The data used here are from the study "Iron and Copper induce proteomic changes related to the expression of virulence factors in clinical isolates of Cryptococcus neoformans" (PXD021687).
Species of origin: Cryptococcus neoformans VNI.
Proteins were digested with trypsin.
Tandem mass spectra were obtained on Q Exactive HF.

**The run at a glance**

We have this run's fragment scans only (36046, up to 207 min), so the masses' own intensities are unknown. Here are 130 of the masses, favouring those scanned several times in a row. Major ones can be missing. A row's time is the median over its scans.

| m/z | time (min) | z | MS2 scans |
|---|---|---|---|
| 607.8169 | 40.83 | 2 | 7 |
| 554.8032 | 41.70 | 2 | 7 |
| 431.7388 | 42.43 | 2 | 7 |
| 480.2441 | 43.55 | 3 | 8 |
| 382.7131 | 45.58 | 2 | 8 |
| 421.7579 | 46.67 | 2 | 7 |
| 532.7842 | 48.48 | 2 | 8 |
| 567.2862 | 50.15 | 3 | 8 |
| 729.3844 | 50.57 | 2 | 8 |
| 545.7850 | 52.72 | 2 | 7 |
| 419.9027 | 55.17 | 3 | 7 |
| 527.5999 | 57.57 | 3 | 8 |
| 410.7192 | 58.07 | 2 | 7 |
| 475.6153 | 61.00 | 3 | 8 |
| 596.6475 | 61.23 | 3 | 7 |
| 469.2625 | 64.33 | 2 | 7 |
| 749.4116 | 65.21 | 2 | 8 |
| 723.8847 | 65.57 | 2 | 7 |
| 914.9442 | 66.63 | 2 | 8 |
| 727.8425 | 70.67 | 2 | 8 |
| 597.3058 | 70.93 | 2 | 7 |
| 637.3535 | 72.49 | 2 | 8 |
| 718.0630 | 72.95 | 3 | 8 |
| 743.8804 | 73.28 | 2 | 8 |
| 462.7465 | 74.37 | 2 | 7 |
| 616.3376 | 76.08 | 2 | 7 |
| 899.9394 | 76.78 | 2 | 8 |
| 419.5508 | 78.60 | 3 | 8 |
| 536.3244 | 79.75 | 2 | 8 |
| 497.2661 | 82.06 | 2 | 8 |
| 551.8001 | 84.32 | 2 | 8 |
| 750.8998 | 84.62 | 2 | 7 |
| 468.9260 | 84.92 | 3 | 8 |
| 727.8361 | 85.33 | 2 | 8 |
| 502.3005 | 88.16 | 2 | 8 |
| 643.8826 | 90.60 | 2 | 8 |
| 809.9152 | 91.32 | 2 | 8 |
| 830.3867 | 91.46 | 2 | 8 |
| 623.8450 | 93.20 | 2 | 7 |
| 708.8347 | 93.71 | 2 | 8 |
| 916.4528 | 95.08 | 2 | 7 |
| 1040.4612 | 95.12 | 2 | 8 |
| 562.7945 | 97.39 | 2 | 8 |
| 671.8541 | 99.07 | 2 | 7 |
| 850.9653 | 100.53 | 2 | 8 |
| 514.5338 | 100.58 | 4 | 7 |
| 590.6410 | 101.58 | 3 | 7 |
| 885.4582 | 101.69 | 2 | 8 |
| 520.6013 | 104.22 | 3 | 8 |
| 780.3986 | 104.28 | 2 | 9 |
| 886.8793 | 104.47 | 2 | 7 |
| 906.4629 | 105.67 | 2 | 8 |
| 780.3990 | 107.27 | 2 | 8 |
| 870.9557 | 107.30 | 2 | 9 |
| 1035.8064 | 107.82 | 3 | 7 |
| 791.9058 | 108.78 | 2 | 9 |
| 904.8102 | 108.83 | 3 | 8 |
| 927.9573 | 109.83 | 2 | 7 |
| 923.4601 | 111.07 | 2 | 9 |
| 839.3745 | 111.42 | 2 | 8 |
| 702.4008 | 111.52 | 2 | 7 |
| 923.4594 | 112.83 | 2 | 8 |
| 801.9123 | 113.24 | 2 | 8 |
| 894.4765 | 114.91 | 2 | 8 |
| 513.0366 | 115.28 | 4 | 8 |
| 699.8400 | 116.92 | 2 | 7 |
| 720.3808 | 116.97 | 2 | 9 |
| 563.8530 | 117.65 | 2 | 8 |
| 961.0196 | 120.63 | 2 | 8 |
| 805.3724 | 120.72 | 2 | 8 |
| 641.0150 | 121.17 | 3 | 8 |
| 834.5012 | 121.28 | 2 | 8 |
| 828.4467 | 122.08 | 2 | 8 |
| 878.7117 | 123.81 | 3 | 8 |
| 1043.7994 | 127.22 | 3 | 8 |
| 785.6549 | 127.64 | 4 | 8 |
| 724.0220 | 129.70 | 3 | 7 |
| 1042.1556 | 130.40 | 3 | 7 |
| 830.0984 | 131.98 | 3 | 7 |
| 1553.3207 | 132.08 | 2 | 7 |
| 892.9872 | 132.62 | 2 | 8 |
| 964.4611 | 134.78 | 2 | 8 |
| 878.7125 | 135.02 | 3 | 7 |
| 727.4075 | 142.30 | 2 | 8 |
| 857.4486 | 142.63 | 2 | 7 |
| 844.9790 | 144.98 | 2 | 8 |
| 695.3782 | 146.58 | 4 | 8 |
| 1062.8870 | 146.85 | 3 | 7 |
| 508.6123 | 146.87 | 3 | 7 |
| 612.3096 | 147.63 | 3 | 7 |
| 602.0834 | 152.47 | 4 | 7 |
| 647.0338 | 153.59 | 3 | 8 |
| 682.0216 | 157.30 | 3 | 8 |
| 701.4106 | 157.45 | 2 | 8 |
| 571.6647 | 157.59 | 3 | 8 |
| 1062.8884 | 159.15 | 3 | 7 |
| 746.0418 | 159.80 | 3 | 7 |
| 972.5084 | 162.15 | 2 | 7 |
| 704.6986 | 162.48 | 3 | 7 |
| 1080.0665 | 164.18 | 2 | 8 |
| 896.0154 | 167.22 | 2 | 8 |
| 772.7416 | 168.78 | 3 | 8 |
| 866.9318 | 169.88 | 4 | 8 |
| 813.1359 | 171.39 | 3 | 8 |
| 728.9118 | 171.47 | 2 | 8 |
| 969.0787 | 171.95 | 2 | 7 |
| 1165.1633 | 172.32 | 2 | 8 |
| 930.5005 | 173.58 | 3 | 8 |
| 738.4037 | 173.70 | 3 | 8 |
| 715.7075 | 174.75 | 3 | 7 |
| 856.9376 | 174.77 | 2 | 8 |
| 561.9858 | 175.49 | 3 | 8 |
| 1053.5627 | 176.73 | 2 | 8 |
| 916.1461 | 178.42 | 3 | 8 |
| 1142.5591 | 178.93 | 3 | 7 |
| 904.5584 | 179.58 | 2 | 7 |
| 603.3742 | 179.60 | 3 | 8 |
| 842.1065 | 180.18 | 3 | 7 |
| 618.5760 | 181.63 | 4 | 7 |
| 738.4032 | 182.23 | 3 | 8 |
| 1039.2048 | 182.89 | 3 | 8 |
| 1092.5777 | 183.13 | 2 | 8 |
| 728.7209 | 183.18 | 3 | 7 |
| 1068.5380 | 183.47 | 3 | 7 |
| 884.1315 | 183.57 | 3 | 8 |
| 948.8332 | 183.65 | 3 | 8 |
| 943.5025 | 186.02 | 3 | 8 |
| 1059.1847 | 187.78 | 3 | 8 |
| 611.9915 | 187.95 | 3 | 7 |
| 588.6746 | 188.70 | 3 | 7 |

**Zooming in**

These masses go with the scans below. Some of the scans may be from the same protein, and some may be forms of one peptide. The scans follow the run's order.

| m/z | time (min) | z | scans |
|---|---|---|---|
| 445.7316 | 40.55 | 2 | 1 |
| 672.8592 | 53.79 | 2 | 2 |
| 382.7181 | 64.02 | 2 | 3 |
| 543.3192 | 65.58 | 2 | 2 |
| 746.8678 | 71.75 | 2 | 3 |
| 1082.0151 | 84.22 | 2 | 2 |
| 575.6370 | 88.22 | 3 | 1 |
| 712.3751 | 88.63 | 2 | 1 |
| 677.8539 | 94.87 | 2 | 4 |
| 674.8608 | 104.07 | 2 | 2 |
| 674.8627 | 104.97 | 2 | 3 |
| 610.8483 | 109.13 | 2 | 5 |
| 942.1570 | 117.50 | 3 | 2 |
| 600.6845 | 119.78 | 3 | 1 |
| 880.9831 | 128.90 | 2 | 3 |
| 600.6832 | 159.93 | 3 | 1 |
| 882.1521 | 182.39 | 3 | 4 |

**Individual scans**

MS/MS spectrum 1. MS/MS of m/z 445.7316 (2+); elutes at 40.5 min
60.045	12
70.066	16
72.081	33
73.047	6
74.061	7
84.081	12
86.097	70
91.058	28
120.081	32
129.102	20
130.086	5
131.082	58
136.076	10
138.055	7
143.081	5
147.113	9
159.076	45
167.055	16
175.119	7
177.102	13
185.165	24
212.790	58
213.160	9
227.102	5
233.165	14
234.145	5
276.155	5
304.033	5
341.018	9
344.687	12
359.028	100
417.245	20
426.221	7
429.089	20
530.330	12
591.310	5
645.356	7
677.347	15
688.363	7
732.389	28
Assignments:
- 86.097: immonium L/I
- 131.082: a2+
- 159.076: b2+
- 732.389: y6+
- 417.245: y3+
- 60.045: a1+
- 530.330: y4+
- 175.119: y1+
- 645.356: y5+
Call: SASDILER
How sure: very strong, 99%
Not ruled out: n/a

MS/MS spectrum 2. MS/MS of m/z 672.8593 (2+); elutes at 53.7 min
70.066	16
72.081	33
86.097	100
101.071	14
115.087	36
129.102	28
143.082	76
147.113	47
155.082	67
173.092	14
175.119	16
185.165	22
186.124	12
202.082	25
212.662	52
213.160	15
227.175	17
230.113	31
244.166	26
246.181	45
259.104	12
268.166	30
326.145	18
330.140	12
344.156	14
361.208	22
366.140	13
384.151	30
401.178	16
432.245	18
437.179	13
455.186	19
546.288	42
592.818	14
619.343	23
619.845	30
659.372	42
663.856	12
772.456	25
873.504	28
Assignments:
- 86.097: immonium L/I
- 143.082: b2+
- 155.082: int(AT-H2O)
- 147.113: y1+
- 246.181: y2+
- 546.288: y5+
- 659.372: y6+
- 115.087: a2+
- 72.081: immonium V
- 230.113: b3+
- 384.151: b5-NH3+
- 873.504: y8+
- 129.102: y1-H2O+
- 772.456: y7+
- 202.082: int(SN)
- 361.208: y3+
- 455.186: b6-NH3+
- 326.145: b4-H2O+
- 432.245: y4+
- 227.175: int(LL)
- 401.178: b5+
- 173.092: int(AT)
- 592.818: y12-H2O++
- 344.156: b4+
- 330.140: int(ASNG)
- 259.104: int(SNG)
- 663.856: parent-H2O++
Call: AASNGATLLNADVK
How sure: very strong, 99%
Not ruled out: n/a

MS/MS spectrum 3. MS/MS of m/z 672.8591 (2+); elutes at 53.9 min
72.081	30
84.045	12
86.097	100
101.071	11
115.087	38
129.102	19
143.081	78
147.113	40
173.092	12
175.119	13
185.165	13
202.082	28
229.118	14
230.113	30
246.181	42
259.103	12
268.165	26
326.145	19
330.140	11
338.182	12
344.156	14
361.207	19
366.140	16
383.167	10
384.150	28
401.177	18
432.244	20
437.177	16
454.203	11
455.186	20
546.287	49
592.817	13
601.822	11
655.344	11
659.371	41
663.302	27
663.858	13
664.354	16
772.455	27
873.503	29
The same precursor as scan 2 and at about the same time. Shared peaks include scan 2's y1+, y2+, y3+, y4+, y5+, y6+, y7+ and y8+.
Assignments:
- 86.097: immonium L/I
- 143.081: b2+
- 546.287: y5+
- 246.181: y2+
- 659.371: y6+
- 147.113: y1+
- 115.087: a2+
- 230.113: b3+
- 72.081: immonium V
- 873.503: y8+
- 384.150: b5-NH3+
- 202.082: int(SN)
- 772.455: y7+
- 455.186: b6-NH3+
- 432.244: y4+
- 326.145: b4-H2O+
- 361.207: y3+
- 129.102: y1-H2O+
- 401.177: b5+
- 664.354: parent-H2O++ M+1
- 344.156: b4+
- 663.858: parent-H2O++
- 592.817: y12-H2O++
- 173.092: int(AT)
- 259.103: int(SNG)
- 330.140: int(ASNG)
- 601.822: y12++
- 454.203: b6-H2O+
- 383.167: b5-H2O+
Call: AASNGATLLNADVK
How sure: very strong, 99%
Not ruled out: n/a

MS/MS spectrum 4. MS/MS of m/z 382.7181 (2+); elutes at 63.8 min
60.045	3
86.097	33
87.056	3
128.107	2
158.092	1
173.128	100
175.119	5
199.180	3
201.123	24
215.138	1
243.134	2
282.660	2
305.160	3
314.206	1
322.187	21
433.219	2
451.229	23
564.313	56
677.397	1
Assignments:
- 173.128: a2+
- 564.313: y5+
- 86.097: immonium L/I
- 201.123: b2+
- 175.119: y1+
- 60.045: immonium S
- 282.660: y5++
- 158.092: y1-NH3+
Call: ISSKSSR
How sure: weak, 55%
Not ruled out: something unlisted (weak, 45%)

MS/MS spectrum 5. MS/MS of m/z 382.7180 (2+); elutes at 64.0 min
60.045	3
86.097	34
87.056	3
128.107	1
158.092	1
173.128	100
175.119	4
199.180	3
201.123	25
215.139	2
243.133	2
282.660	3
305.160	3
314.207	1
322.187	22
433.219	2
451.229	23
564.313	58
Assignments:
- 173.128: a2+
- 564.313: y5+
- 86.097: immonium L/I
- 201.123: b2+
- 175.119: y1+
- 60.045: immonium S
- 282.660: y5++
- 158.092: y1-NH3+
Call: ISSKSSR
How sure: weak, 55%
Not ruled out: something unlisted (weak, 45%)

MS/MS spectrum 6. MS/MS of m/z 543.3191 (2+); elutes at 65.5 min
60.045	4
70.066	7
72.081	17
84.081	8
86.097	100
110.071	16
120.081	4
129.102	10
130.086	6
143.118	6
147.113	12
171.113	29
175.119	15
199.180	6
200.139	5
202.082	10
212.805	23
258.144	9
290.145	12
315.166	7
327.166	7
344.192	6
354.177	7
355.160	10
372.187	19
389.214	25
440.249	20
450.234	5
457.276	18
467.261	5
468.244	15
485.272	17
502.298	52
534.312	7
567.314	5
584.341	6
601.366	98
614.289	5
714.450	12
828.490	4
Assignments:
- 86.097: immonium L/I
- 601.366: y5+
- 502.298: y4+
- 171.113: b2+
- 389.214: y3+
- 372.187: b4+
- 457.276: a5+
- 485.272: b5+
- 72.081: immonium V
- 175.119: y1+
- 468.244: b5-NH3+
- 290.145: y2+
- 714.450: y6+
- 355.160: b4-NH3+
- 202.082: int(SN)
- 258.144: b3+
- 315.166: int(SNI)
- 534.312: parent-H2O++
- 354.177: b4-H2O+
- 584.341: b6+
- 143.118: a2+
- 344.192: a4+
- 467.261: b5-H2O+
- 567.314: b6-NH3+
- 828.490: y7+
- 60.045: immonium S
Call: LGSNIVLVDR
How sure: very strong, 99%
Not ruled out: n/a

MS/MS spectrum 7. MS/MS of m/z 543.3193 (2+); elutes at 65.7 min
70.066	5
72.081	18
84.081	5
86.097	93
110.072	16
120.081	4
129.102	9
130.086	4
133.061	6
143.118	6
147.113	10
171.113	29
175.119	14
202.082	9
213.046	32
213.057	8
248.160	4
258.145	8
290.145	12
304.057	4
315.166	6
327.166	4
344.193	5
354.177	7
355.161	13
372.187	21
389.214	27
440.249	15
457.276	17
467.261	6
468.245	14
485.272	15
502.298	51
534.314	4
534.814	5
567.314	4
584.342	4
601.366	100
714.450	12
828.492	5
Same precursor as scan 6 and at about the same time. Shared peaks include that scan's b6+, y1+, y2+, y3+, y4+, y5+, y6+ and y7+.
Assignments:
- 601.366: y5+
- 86.097: immonium L/I
- 502.298: y4+
- 171.113: b2+
- 389.214: y3+
- 372.187: b4+
- 72.081: immonium V
- 457.276: a5+
- 485.272: b5+
- 175.119: y1+
- 468.245: b5-NH3+
- 355.161: b4-NH3+
- 290.145: y2+
- 714.450: y6+
- 202.082: int(SN)
- 258.145: b3+
- 354.177: b4-H2O+
- 315.166: int(SNI)
- 143.118: a2+
- 467.261: b5-H2O+
- 344.193: a4+
- 828.492: y7+
- 534.814: parent-H2O++ M+1
- 584.342: b6+
- 567.314: b6-NH3+
- 534.314: parent-H2O++
Call: LGSNIVLVDR
How sure: very strong, 99%
Not ruled out: n/a

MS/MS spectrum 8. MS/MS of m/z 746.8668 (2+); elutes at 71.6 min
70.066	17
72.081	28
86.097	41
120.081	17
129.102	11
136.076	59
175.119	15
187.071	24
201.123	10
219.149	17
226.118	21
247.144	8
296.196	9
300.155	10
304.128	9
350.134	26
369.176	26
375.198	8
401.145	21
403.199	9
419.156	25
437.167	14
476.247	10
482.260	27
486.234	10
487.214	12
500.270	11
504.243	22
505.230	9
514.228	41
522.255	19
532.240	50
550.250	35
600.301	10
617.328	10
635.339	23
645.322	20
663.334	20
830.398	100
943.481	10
Assignments:
- 830.398: y7+
- 136.076: immonium Y
- 532.240: b5-H2O+
- 86.097: immonium L/I
- 550.250: b5+
- 350.134: b3+
- 419.156: b4-H2O+
- 187.071: b2+
- 635.339: a6+
- 226.118: int(PQ)
- 663.334: b6+
- 645.322: b6-H2O+
- 522.255: a5+
- 70.066: immonium P
- 175.119: y1+
- 437.167: b4+
- 201.123: int(SL)
- 476.247: y4+
- 943.481: y8+
- 375.198: y3+
Call: EGYSLLPQETAER
How sure: very strong, 99%
Not ruled out: n/a

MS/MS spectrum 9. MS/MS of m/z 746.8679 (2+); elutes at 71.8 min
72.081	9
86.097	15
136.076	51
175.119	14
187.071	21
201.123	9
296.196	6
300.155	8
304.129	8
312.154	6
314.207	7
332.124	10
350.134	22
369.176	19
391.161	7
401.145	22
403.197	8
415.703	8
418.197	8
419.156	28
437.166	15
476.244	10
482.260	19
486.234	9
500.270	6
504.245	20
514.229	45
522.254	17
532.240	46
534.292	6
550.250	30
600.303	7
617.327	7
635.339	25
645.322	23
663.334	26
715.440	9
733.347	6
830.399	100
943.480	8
Same precursor as scan 8 and at about the same time. The peaks in common include scan 8's b3+, b4+, b5+, b6+, y1+, y4+, y7+ and y8+.
Assignments:
- 830.399: y7+
- 136.076: immonium Y
- 532.240: b5-H2O+
- 550.250: b5+
- 419.156: b4-H2O+
- 663.334: b6+
- 635.339: a6+
- 645.322: b6-H2O+
- 350.134: b3+
- 187.071: b2+
- 522.254: a5+
- 437.166: b4+
- 86.097: immonium L/I
- 175.119: y1+
- 332.124: b3-H2O+
- 476.244: y4+
- 201.123: int(SL)
- 943.480: y8+
- 415.703: y7++
- 314.207: int(SLL)
- 733.347: y6+
- 296.196: int(SLL-H2O)
Call: EGYSLLPQETAER
How sure: very strong, 99%
Not ruled out: n/a

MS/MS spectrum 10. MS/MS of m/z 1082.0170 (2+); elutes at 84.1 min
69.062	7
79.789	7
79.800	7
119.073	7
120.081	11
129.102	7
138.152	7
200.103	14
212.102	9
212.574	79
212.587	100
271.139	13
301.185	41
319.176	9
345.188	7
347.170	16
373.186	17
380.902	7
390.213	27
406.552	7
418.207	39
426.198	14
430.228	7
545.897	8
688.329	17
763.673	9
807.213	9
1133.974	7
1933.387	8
Assignments:
- 301.185: y3+
- 418.207: b5+
- 390.213: a5+
- 688.329: int(PNDVYV)
- 347.170: b4+
- 200.103: b3+
- 426.198: int(PNDV)
- 120.081: immonium F
- 319.176: a4+
- 430.228: y4+
- 129.102: y1-H2O+
Call: AGAFAPNDVYVPAGNTGMEPGK
How sure: weak, 60%
Not ruled out: something unlisted (weak, 40%)

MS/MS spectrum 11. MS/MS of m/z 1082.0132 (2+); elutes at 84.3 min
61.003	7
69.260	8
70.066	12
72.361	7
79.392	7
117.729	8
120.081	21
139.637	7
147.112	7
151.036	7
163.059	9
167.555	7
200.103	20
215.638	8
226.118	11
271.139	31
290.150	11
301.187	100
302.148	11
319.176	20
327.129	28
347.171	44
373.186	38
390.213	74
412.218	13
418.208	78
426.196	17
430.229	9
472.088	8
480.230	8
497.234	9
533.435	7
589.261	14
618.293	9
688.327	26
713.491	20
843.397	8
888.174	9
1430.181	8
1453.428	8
Assignments:
- 301.187: y3+
- 418.208: b5+
- 390.213: a5+
- 347.171: b4+
- 327.129: int(PND)
- 688.327: int(PNDVYV)
- 120.081: immonium F
- 200.103: b3+
- 319.176: a4+
- 426.196: int(PNDV)
- 589.261: int(PNDVY)
- 412.218: y4-H2O+
- 70.066: immonium P
- 226.118: int(PAG)
- 290.150: int(AFA)
- 618.293: y6+
- 430.229: y4+
- 843.397: b9+
- 147.112: y1+
Call: AGAFAPNDVYVPAGNTGMEPGK
How sure: strong, 90%
Not ruled out: n/a

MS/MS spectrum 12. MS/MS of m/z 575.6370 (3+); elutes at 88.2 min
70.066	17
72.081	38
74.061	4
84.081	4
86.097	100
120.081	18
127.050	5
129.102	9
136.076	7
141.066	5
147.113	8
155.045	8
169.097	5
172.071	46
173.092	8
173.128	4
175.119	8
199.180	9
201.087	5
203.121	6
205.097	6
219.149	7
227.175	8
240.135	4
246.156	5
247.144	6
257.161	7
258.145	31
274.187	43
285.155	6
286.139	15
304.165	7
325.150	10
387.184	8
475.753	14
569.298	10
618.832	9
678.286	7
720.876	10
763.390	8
Assignments:
- 86.097: immonium L/I
- 172.071: b2+
- 274.187: y2+
- 72.081: immonium V
- 120.081: immonium F
- 286.139: int(GDL)
- 720.876: y13++
- 325.150: b4-NH3+
- 569.298: y10++
- 618.832: y11++
- 155.045: b2-NH3+
- 175.119: y1+
- 257.161: a3+
- 304.165: int(GFV)
- 219.149: int(FV-CO)
- 285.155: b3+
- 247.144: int(FV)
- 205.097: int(GF)
- 84.081: immonium K-NH3
- 74.061: immonium T
Call: GNIGFVFTSGDLKDVR
How sure: strong, 90%
Not ruled out: n/a

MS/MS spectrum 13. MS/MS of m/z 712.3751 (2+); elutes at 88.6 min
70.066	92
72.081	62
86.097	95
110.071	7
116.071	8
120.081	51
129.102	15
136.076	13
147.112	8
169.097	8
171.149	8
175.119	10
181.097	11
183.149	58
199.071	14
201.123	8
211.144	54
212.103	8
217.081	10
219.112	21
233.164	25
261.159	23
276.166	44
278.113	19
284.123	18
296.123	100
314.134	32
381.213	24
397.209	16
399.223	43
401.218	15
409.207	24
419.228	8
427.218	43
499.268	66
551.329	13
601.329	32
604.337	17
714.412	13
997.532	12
Assignments:
- 296.123: b3-H2O+
- 86.097: immonium L/I
- 70.066: immonium P
- 499.268: y9++
- 183.149: int(PL-CO)
- 211.144: int(PL)
- 276.166: y2+
- 427.218: b4+
- 399.223: a4+
- 601.329: y5+
- 314.134: b3+
- 409.207: b4-H2O+
- 284.123: int(PAD)
- 604.337: y11++
- 397.209: int(LPAD)
- 199.071: b2-H2O+
- 714.412: y6+
- 997.532: y9+
- 175.119: y1+
- 217.081: b2+
- 169.097: int(PA)
Call: ESPLPADLPIDTR
How sure: very strong, 99%
Not ruled out: n/a

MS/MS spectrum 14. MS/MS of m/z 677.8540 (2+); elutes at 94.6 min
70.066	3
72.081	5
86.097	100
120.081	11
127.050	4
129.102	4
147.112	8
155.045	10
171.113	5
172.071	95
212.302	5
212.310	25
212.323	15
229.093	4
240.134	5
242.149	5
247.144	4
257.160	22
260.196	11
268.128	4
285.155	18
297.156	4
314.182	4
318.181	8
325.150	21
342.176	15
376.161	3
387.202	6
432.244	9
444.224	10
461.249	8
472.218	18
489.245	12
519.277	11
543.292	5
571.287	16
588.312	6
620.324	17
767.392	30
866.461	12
Assignments:
- 86.097: immonium L/I
- 172.071: b2+
- 767.392: y7+
- 257.160: a3+
- 325.150: b4-NH3+
- 285.155: b3+
- 472.218: b5-NH3+
- 620.324: y6+
- 571.287: b6-NH3+
- 342.176: b4+
- 866.461: y8+
- 489.245: b5+
- 260.196: y2+
- 120.081: immonium F
- 519.277: y5+
- 155.045: b2-NH3+
- 432.244: y4+
- 318.181: int(IGF)
- 461.249: a5+
- 147.112: y1+
- 588.312: b6+
- 72.081: immonium V
- 171.113: int(IG)
- 129.102: y1-H2O+
- 314.182: a4+
- 247.144: int(FV)
- 268.128: b3-NH3+
Call: GNIGFVFTSGDLK
How sure: very strong, 99%
Not ruled out: n/a

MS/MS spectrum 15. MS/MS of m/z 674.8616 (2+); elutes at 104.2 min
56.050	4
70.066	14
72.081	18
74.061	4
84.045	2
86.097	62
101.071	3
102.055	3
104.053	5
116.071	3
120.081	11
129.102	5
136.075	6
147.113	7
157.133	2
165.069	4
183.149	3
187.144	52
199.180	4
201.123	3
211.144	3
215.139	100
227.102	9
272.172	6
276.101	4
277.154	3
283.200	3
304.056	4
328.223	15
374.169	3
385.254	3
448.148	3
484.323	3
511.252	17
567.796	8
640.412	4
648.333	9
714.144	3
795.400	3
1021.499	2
Assignments:
- 215.139: b2+
- 86.097: immonium L/I
- 187.144: a2+
- 511.252: y8++
- 328.223: b3+
- 70.066: immonium P
- 120.081: immonium F
- 648.333: y5+
- 227.102: int(PE)
- 567.796: y9++
- 147.113: y1+
- 129.102: y1-H2O+
- 74.061: a1+
- 795.400: y6+
- 101.071: immonium Q
- 183.149: int(LP-CO)
- 211.144: int(LP)
- 374.169: int(PEF)
- 102.055: immonium E
- 1021.499: y8+
- 84.045: immonium E-H2O
Call: TILPEFPQFEK
How sure: very strong, 99%
Not ruled out: n/a

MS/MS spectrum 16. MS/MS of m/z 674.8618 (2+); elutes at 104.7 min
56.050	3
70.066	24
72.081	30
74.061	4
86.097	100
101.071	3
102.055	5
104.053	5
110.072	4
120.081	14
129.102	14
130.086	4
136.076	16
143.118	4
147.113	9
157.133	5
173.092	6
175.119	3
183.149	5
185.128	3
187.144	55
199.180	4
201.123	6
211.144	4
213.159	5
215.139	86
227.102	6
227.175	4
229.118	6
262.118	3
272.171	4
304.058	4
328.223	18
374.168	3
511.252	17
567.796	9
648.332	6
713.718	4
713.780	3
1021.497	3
The same precursor as scan 15. The peaks in common include that scan's b2+, b3+, y1+, y5+, y8+, y8++ and y9++.
Assignments:
- 86.097: immonium L/I
- 215.139: b2+
- 187.144: a2+
- 70.066: immonium P
- 328.223: b3+
- 511.252: y8++
- 129.102: y1-H2O+
- 120.081: immonium F
- 567.796: y9++
- 147.113: y1+
- 648.332: y5+
- 227.102: int(PE)
- 102.055: immonium E
- 183.149: int(LP-CO)
- 130.086: y1-NH3+
- 74.061: a1+
- 227.175: int(IL)
- 211.144: int(LP)
- 199.180: int(IL-CO)
- 101.071: immonium Q
- 374.168: int(PEF)
- 1021.497: y8+
Call: TILPEFPQFEK
How sure: strong, 90%
Not ruled out: n/a

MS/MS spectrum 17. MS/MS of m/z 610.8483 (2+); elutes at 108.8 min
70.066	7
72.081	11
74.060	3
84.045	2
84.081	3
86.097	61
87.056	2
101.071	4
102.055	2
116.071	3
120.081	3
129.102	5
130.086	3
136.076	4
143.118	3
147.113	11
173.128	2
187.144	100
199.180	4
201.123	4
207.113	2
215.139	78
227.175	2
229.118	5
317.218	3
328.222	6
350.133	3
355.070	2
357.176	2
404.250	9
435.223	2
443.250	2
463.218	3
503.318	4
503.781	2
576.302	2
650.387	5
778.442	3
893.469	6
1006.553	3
Assignments:
- 187.144: a2+
- 215.139: b2+
- 86.097: immonium L/I
- 72.081: immonium V
- 147.113: y1+
- 404.250: y4+
- 893.469: y8+
- 328.222: b3+
- 650.387: y6+
- 229.118: int(ID)
- 129.102: y1-H2O+
- 503.318: y5+
- 101.071: immonium Q
- 199.180: int(LI-CO)
- 201.123: int(ID-CO)
- 74.060: a1+
- 317.218: y3+
- 130.086: y1-NH3+
- 120.081: immonium F
- 778.442: y7+
- 1006.553: y9+
- 84.081: immonium K-NH3
- 227.175: int(LI)
- 357.176: int(IDQ)
- 84.045: immonium Q-NH3
- 503.781: y9++
- 443.250: b4+
Call: TLIDQFVSGIK
How sure: very strong, 99%
Not ruled out: n/a

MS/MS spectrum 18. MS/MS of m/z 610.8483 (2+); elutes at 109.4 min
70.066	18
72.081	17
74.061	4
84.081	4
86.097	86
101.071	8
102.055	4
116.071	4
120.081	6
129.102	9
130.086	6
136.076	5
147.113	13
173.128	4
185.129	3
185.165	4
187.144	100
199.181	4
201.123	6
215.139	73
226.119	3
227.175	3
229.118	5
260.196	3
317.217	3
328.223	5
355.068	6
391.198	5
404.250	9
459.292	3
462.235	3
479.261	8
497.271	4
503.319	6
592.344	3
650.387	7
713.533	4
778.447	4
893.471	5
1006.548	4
The same precursor as scan 17. The peaks in common include that scan's y1+, y3+, y4+, y5+, y6+, y7+, y8+ and y9+.
Assignments:
- 187.144: a2+
- 86.097: immonium L/I
- 215.139: b2+
- 72.081: immonium V
- 147.113: y1+
- 129.102: y1-H2O+
- 404.250: y4+
- 101.071: immonium Q
- 650.387: y6+
- 503.319: y5+
- 130.086: y1-NH3+
- 120.081: immonium F
- 201.123: int(ID-CO)
- 229.118: int(ID)
- 328.223: b3+
- 893.471: y8+
- 391.198: int(FVSG)
- 74.061: a1+
- 199.181: int(LI-CO)
- 84.081: immonium K-NH3
- 778.447: y7+
- 1006.548: y9+
- 317.217: y3+
- 260.196: y2+
- 227.175: int(LI)
- 462.235: int(QFVS)
Call: TLIDQFVSGIK
How sure: very strong, 99%
Not ruled out: n/a

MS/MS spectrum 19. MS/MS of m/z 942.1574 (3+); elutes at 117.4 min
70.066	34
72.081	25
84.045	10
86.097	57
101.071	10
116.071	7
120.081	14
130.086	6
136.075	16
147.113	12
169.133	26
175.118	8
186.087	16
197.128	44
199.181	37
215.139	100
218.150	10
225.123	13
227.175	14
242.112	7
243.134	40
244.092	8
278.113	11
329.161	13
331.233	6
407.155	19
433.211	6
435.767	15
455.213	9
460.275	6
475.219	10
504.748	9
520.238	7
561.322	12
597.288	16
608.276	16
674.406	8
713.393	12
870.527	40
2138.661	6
Assignments:
- 215.139: a2+
- 86.097: immonium L/I
- 197.128: int(PV)
- 870.527: y8+
- 243.134: b2+
- 70.066: immonium P
- 169.133: int(PV-CO)
- 72.081: immonium V
- 407.155: int(YNE)
- 186.087: int(GQ)
- 136.075: immonium Y
- 435.767: y8++
- 120.081: immonium F
- 225.123: b2-H2O+
- 561.322: y5+
- 147.113: y1+
- 278.113: int(YN)
- 101.071: immonium Q
- 84.045: immonium E-H2O
- 218.150: y2+
- 244.092: int(NE)
- 674.406: y6+
- 242.112: int(PGS)
- 520.238: int(YNEL)
- 331.233: y3+
- 130.086: y1-NH3+
- 460.275: y4+
Call: ELPGSTGHAPGFVGQYNELPVLTELAK
How sure: strong, 90%
Not ruled out: n/a

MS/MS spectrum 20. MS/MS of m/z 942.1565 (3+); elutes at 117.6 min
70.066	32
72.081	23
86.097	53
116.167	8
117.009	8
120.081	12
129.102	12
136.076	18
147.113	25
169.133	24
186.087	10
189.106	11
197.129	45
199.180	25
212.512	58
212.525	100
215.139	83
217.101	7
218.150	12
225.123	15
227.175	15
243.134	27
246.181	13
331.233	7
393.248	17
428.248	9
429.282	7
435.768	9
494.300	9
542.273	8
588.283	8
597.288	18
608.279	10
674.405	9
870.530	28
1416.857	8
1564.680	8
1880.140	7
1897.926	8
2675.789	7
The same precursor as scan 19 and at about the same time. Recurring here: that scan's b2+, y1+, y2+, y3+, y6+, y8+ and y8++.
Assignments:
- 215.139: a2+
- 86.097: immonium L/I
- 197.129: int(PV)
- 70.066: immonium P
- 870.530: y8+
- 243.134: b2+
- 147.113: y1+
- 169.133: int(PV-CO)
- 72.081: immonium V
- 136.076: immonium Y
- 225.123: b2-H2O+
- 218.150: y2+
- 129.102: y1-H2O+
- 120.081: immonium F
- 186.087: int(GQ)
- 435.768: y8++
- 674.405: y6+
- 331.233: y3+
Call: ELPGSTGHAPGFVGQYNELPVLTELAK
How sure: weak, 60%
Not ruled out: something unlisted (weak, 40%)

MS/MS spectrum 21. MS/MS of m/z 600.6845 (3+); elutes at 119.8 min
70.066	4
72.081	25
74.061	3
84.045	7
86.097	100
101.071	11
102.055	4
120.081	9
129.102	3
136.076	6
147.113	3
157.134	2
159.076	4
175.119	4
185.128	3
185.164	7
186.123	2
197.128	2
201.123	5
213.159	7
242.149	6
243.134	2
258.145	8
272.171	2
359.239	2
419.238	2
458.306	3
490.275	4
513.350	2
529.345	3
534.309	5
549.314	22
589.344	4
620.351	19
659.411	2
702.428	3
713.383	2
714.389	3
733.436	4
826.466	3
Assignments:
- 86.097: immonium L/I
- 72.081: immonium V
- 549.314: y5+
- 620.351: y6+
- 101.071: immonium Q
- 120.081: immonium F
- 258.145: int(KE)
- 213.159: b2+
- 84.045: immonium E-H2O
- 185.164: a2+
- 242.149: int(LQ)
- 534.309: b9++
- 733.436: y7+
- 175.119: y1+
- 102.055: immonium E
- 185.128: int(IA)
- 826.466: b7+
- 713.383: b6+
- 243.134: int(EI)
- 157.134: int(IA-CO)
Call: VLNKEEILQIAGAFVR
How sure: strong, 90%
Not ruled out: n/a

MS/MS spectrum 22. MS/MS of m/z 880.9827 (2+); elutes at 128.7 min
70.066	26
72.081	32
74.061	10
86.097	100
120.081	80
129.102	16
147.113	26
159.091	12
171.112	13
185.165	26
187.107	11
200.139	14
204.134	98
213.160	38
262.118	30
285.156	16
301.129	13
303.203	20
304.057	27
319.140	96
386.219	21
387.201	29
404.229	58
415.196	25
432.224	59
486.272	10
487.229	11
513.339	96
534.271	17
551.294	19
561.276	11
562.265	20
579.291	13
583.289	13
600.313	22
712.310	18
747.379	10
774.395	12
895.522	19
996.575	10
Assignments:
- 86.097: immonium L/I
- 204.134: y2+
- 319.140: b3+
- 513.339: y5+
- 120.081: immonium F
- 432.224: b4+
- 404.229: a4+
- 213.160: int(LV)
- 72.081: immonium V
- 262.118: b2+
- 147.113: y1+
- 70.066: immonium P
- 185.165: int(LV-CO)
- 415.196: b4-NH3+
- 562.265: b5-NH3+
- 303.203: y3+
- 551.294: a5+
- 895.522: y9+
- 129.102: y1-H2O+
- 285.156: int(NGL)
- 301.129: b3-H2O+
- 579.291: b5+
- 171.112: int(GL)
- 187.107: y2-NH3+
- 561.276: b5-H2O+
- 747.379: b7-H2O+
- 74.061: immonium T
- 996.575: y10+
Call: FNGLFSVTPDGLPLVGK
How sure: very strong, 99%
Not ruled out: n/a

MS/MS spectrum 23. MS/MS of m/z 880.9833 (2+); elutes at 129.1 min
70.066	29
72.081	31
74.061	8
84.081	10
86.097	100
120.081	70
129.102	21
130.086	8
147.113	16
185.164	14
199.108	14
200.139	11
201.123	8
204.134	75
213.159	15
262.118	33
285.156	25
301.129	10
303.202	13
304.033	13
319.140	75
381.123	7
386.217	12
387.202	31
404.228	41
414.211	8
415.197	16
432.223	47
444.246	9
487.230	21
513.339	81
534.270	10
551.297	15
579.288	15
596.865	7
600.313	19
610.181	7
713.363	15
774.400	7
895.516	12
The same precursor as scan 22 and at about the same time. Recurring here: scan 22's b3+, b4+, b5+, y1+, y2+, y3+, y5+ and y9+.
Assignments:
- 86.097: immonium L/I
- 513.339: y5+
- 204.134: y2+
- 319.140: b3+
- 120.081: immonium F
- 432.223: b4+
- 404.228: a4+
- 262.118: b2+
- 72.081: immonium V
- 70.066: immonium P
- 285.156: int(NGL)
- 129.102: y1-H2O+
- 415.197: b4-NH3+
- 147.113: y1+
- 213.159: int(LV)
- 579.288: b5+
- 551.297: a5+
- 199.108: int(TP)
- 185.164: int(LV-CO)
- 303.202: y3+
- 895.516: y9+
- 84.081: immonium K-NH3
- 301.129: b3-H2O+
- 414.211: b4-H2O+
- 130.086: y1-NH3+
- 201.123: int(VT)
- 74.061: immonium T
Call: FNGLFSVTPDGLPLVGK
How sure: very strong, 99%
Not ruled out: n/a

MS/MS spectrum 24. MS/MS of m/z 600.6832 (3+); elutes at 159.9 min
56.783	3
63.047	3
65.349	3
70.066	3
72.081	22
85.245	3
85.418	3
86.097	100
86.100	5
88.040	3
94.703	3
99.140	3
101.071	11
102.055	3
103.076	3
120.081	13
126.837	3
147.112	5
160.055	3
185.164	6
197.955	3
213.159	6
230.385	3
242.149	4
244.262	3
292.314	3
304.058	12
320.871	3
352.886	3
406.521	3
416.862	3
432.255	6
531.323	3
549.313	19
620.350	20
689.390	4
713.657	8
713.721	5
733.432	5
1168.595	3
Same precursor as scan 21, but 40 min later. The peaks in common include scan 21's b2+, y5+, y6+ and y7+.
Assignments:
- 86.097: immonium L/I
- 72.081: immonium V
- 620.350: y6+
- 549.313: y5+
- 120.081: immonium F
- 101.071: immonium Q
- 213.159: b2+
- 185.164: a2+
- 733.432: y7+
- 242.149: int(LQ)
- 102.055: immonium E
Call: VLNKEEILQIAGAFVR
How sure: moderate, 70%
Not ruled out: something unlisted (very weak, 30%)

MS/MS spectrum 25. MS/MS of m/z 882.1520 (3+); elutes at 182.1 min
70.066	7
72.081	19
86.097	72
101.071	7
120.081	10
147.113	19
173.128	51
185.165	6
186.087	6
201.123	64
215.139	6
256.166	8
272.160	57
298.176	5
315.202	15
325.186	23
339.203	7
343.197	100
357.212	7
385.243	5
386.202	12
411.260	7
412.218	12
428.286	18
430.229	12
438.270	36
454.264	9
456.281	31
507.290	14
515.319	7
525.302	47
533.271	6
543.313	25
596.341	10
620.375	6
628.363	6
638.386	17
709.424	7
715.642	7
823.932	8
Assignments:
- 343.197: b4+
- 86.097: immonium L/I
- 201.123: b2+
- 272.160: b3+
- 173.128: a2+
- 525.302: b6-H2O+
- 438.270: b5-H2O+
- 456.281: b5+
- 543.313: b6+
- 325.186: b4-H2O+
- 72.081: immonium V
- 147.113: y1+
- 428.286: a5+
- 638.386: b7-H2O+
- 315.202: a4+
- 256.166: int(AAI)
- 823.932: y15++
- 70.066: immonium P
- 515.319: a6+
- 709.424: b8-H2O+
- 215.139: int(TI)
- 385.243: int(AISL)
Call: TVAAISLATGIPTIASVMHSLVNSYK
How sure: strong, 90%
Not ruled out: n/a

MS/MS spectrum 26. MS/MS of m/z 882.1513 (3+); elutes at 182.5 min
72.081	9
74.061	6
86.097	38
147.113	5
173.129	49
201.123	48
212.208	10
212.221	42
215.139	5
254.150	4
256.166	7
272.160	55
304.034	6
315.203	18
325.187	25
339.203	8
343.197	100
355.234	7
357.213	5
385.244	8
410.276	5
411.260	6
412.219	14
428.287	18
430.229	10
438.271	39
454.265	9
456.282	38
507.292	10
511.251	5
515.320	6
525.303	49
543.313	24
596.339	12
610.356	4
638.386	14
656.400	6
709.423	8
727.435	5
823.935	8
The same precursor as scan 25 and at about the same time. Recurring here: scan 25's b2+, b3+, b4+, b5+, b6+, y1+ and y15++.
Assignments:
- 343.197: b4+
- 272.160: b3+
- 525.303: b6-H2O+
- 173.129: a2+
- 201.123: b2+
- 438.271: b5-H2O+
- 86.097: immonium L/I
- 456.282: b5+
- 325.187: b4-H2O+
- 543.313: b6+
- 315.203: a4+
- 428.287: a5+
- 638.386: b7-H2O+
- 72.081: immonium V
- 385.244: int(AISL)
- 709.423: b8-H2O+
- 823.935: y15++
- 256.166: int(AAI)
- 355.234: int(VAAI)
- 74.061: y1++
- 515.320: a6+
- 656.400: b7+
- 511.251: y4+
- 727.435: b8+
- 215.139: int(TI)
- 147.113: y1+
- 254.150: b3-H2O+
Call: TVAAISLATGIPTIASVMHSLVNSYK
How sure: strong, 90%
Not ruled out: n/a

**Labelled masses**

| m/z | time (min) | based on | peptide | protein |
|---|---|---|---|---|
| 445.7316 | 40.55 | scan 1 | SASDILER | Small ribosomal subunit protein mS35 (J9VZC3) |
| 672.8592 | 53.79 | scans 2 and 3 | AASNGATLLNADVK | N,N-dimethylglycine oxidase (J9VNU4) |
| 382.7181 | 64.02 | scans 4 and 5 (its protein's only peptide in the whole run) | ISSKSSR (uncertain) | Mtf2-like C-terminal domain-containing protein (J9VNF4), if the peptide is right (rests on one peptide) |
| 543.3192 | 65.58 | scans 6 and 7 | LGSNIVLVDR | N,N-dimethylglycine oxidase (J9VNU4) |
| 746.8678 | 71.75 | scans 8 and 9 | EGYSLLPQETAER | N,N-dimethylglycine oxidase (J9VNU4) |
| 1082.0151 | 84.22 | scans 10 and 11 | AGAFAPNDVYVPAGNTGMEPGK | 60S acidic ribosomal protein P0 (J9VVZ9) |
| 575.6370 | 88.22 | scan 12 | GNIGFVFTSGDLKDVR | 60S acidic ribosomal protein P0 (J9VVZ9) |
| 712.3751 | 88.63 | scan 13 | ESPLPADLPIDTR | Small ribosomal subunit protein mS35 (J9VZC3) |
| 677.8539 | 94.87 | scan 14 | GNIGFVFTSGDLK | 60S acidic ribosomal protein P0 (J9VVZ9) |
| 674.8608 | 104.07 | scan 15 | TILPEFPQFEK | 60S acidic ribosomal protein P0 (J9VVZ9) |
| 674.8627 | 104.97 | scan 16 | TILPEFPQFEK | 60S acidic ribosomal protein P0 (J9VVZ9) |
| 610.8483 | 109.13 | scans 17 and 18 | TLIDQFVSGIK | 60S acidic ribosomal protein P0 (J9VVZ9) |
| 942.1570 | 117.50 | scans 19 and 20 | ELPGSTGHAPGFVGQYNELPVLTELAK | N,N-dimethylglycine oxidase (J9VNU4) |
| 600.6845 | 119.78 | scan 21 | VLNKEEILQIAGAFVR | N,N-dimethylglycine oxidase (J9VNU4) |
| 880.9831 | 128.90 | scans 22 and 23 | FNGLFSVTPDGLPLVGK | N,N-dimethylglycine oxidase (J9VNU4) |
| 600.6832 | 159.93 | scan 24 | VLNKEEILQIAGAFVR (uncertain) | N,N-dimethylglycine oxidase (J9VNU4), if the peptide is right |
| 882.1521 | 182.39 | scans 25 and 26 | TVAAISLATGIPTIASVMHSLVNSYK | 60S acidic ribosomal protein P0 (J9VVZ9) |

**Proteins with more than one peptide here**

- Scans 1 and 13: 2 peptides of Small ribosomal subunit protein mS35 (CNAG_01797, J9VZC3). These scans cover residues 186-193 and 202-214 of its 267 residues.
- Scans 2, 3, 6, 7, 8, 9, 19, 21, 22 and 23: 6 peptides of N,N-dimethylglycine oxidase (CNAG_01046, J9VNU4). These scans cover residues 34-43, 47-73, 114-129, 160-173, 290-302 and 309-325 of its 393 residues. Scans 20 and 24 may belong here too.
- Scans 11, 12, 14, 15, 16, 17, 18, 25 and 26: 6 peptides of 60S acidic ribosomal protein P0 (CNAG_03577, J9VVZ9). These scans cover residues 65-75, 82-97, 111-132 and 208-244 of its 312 residues. Scan 10 may belong here too.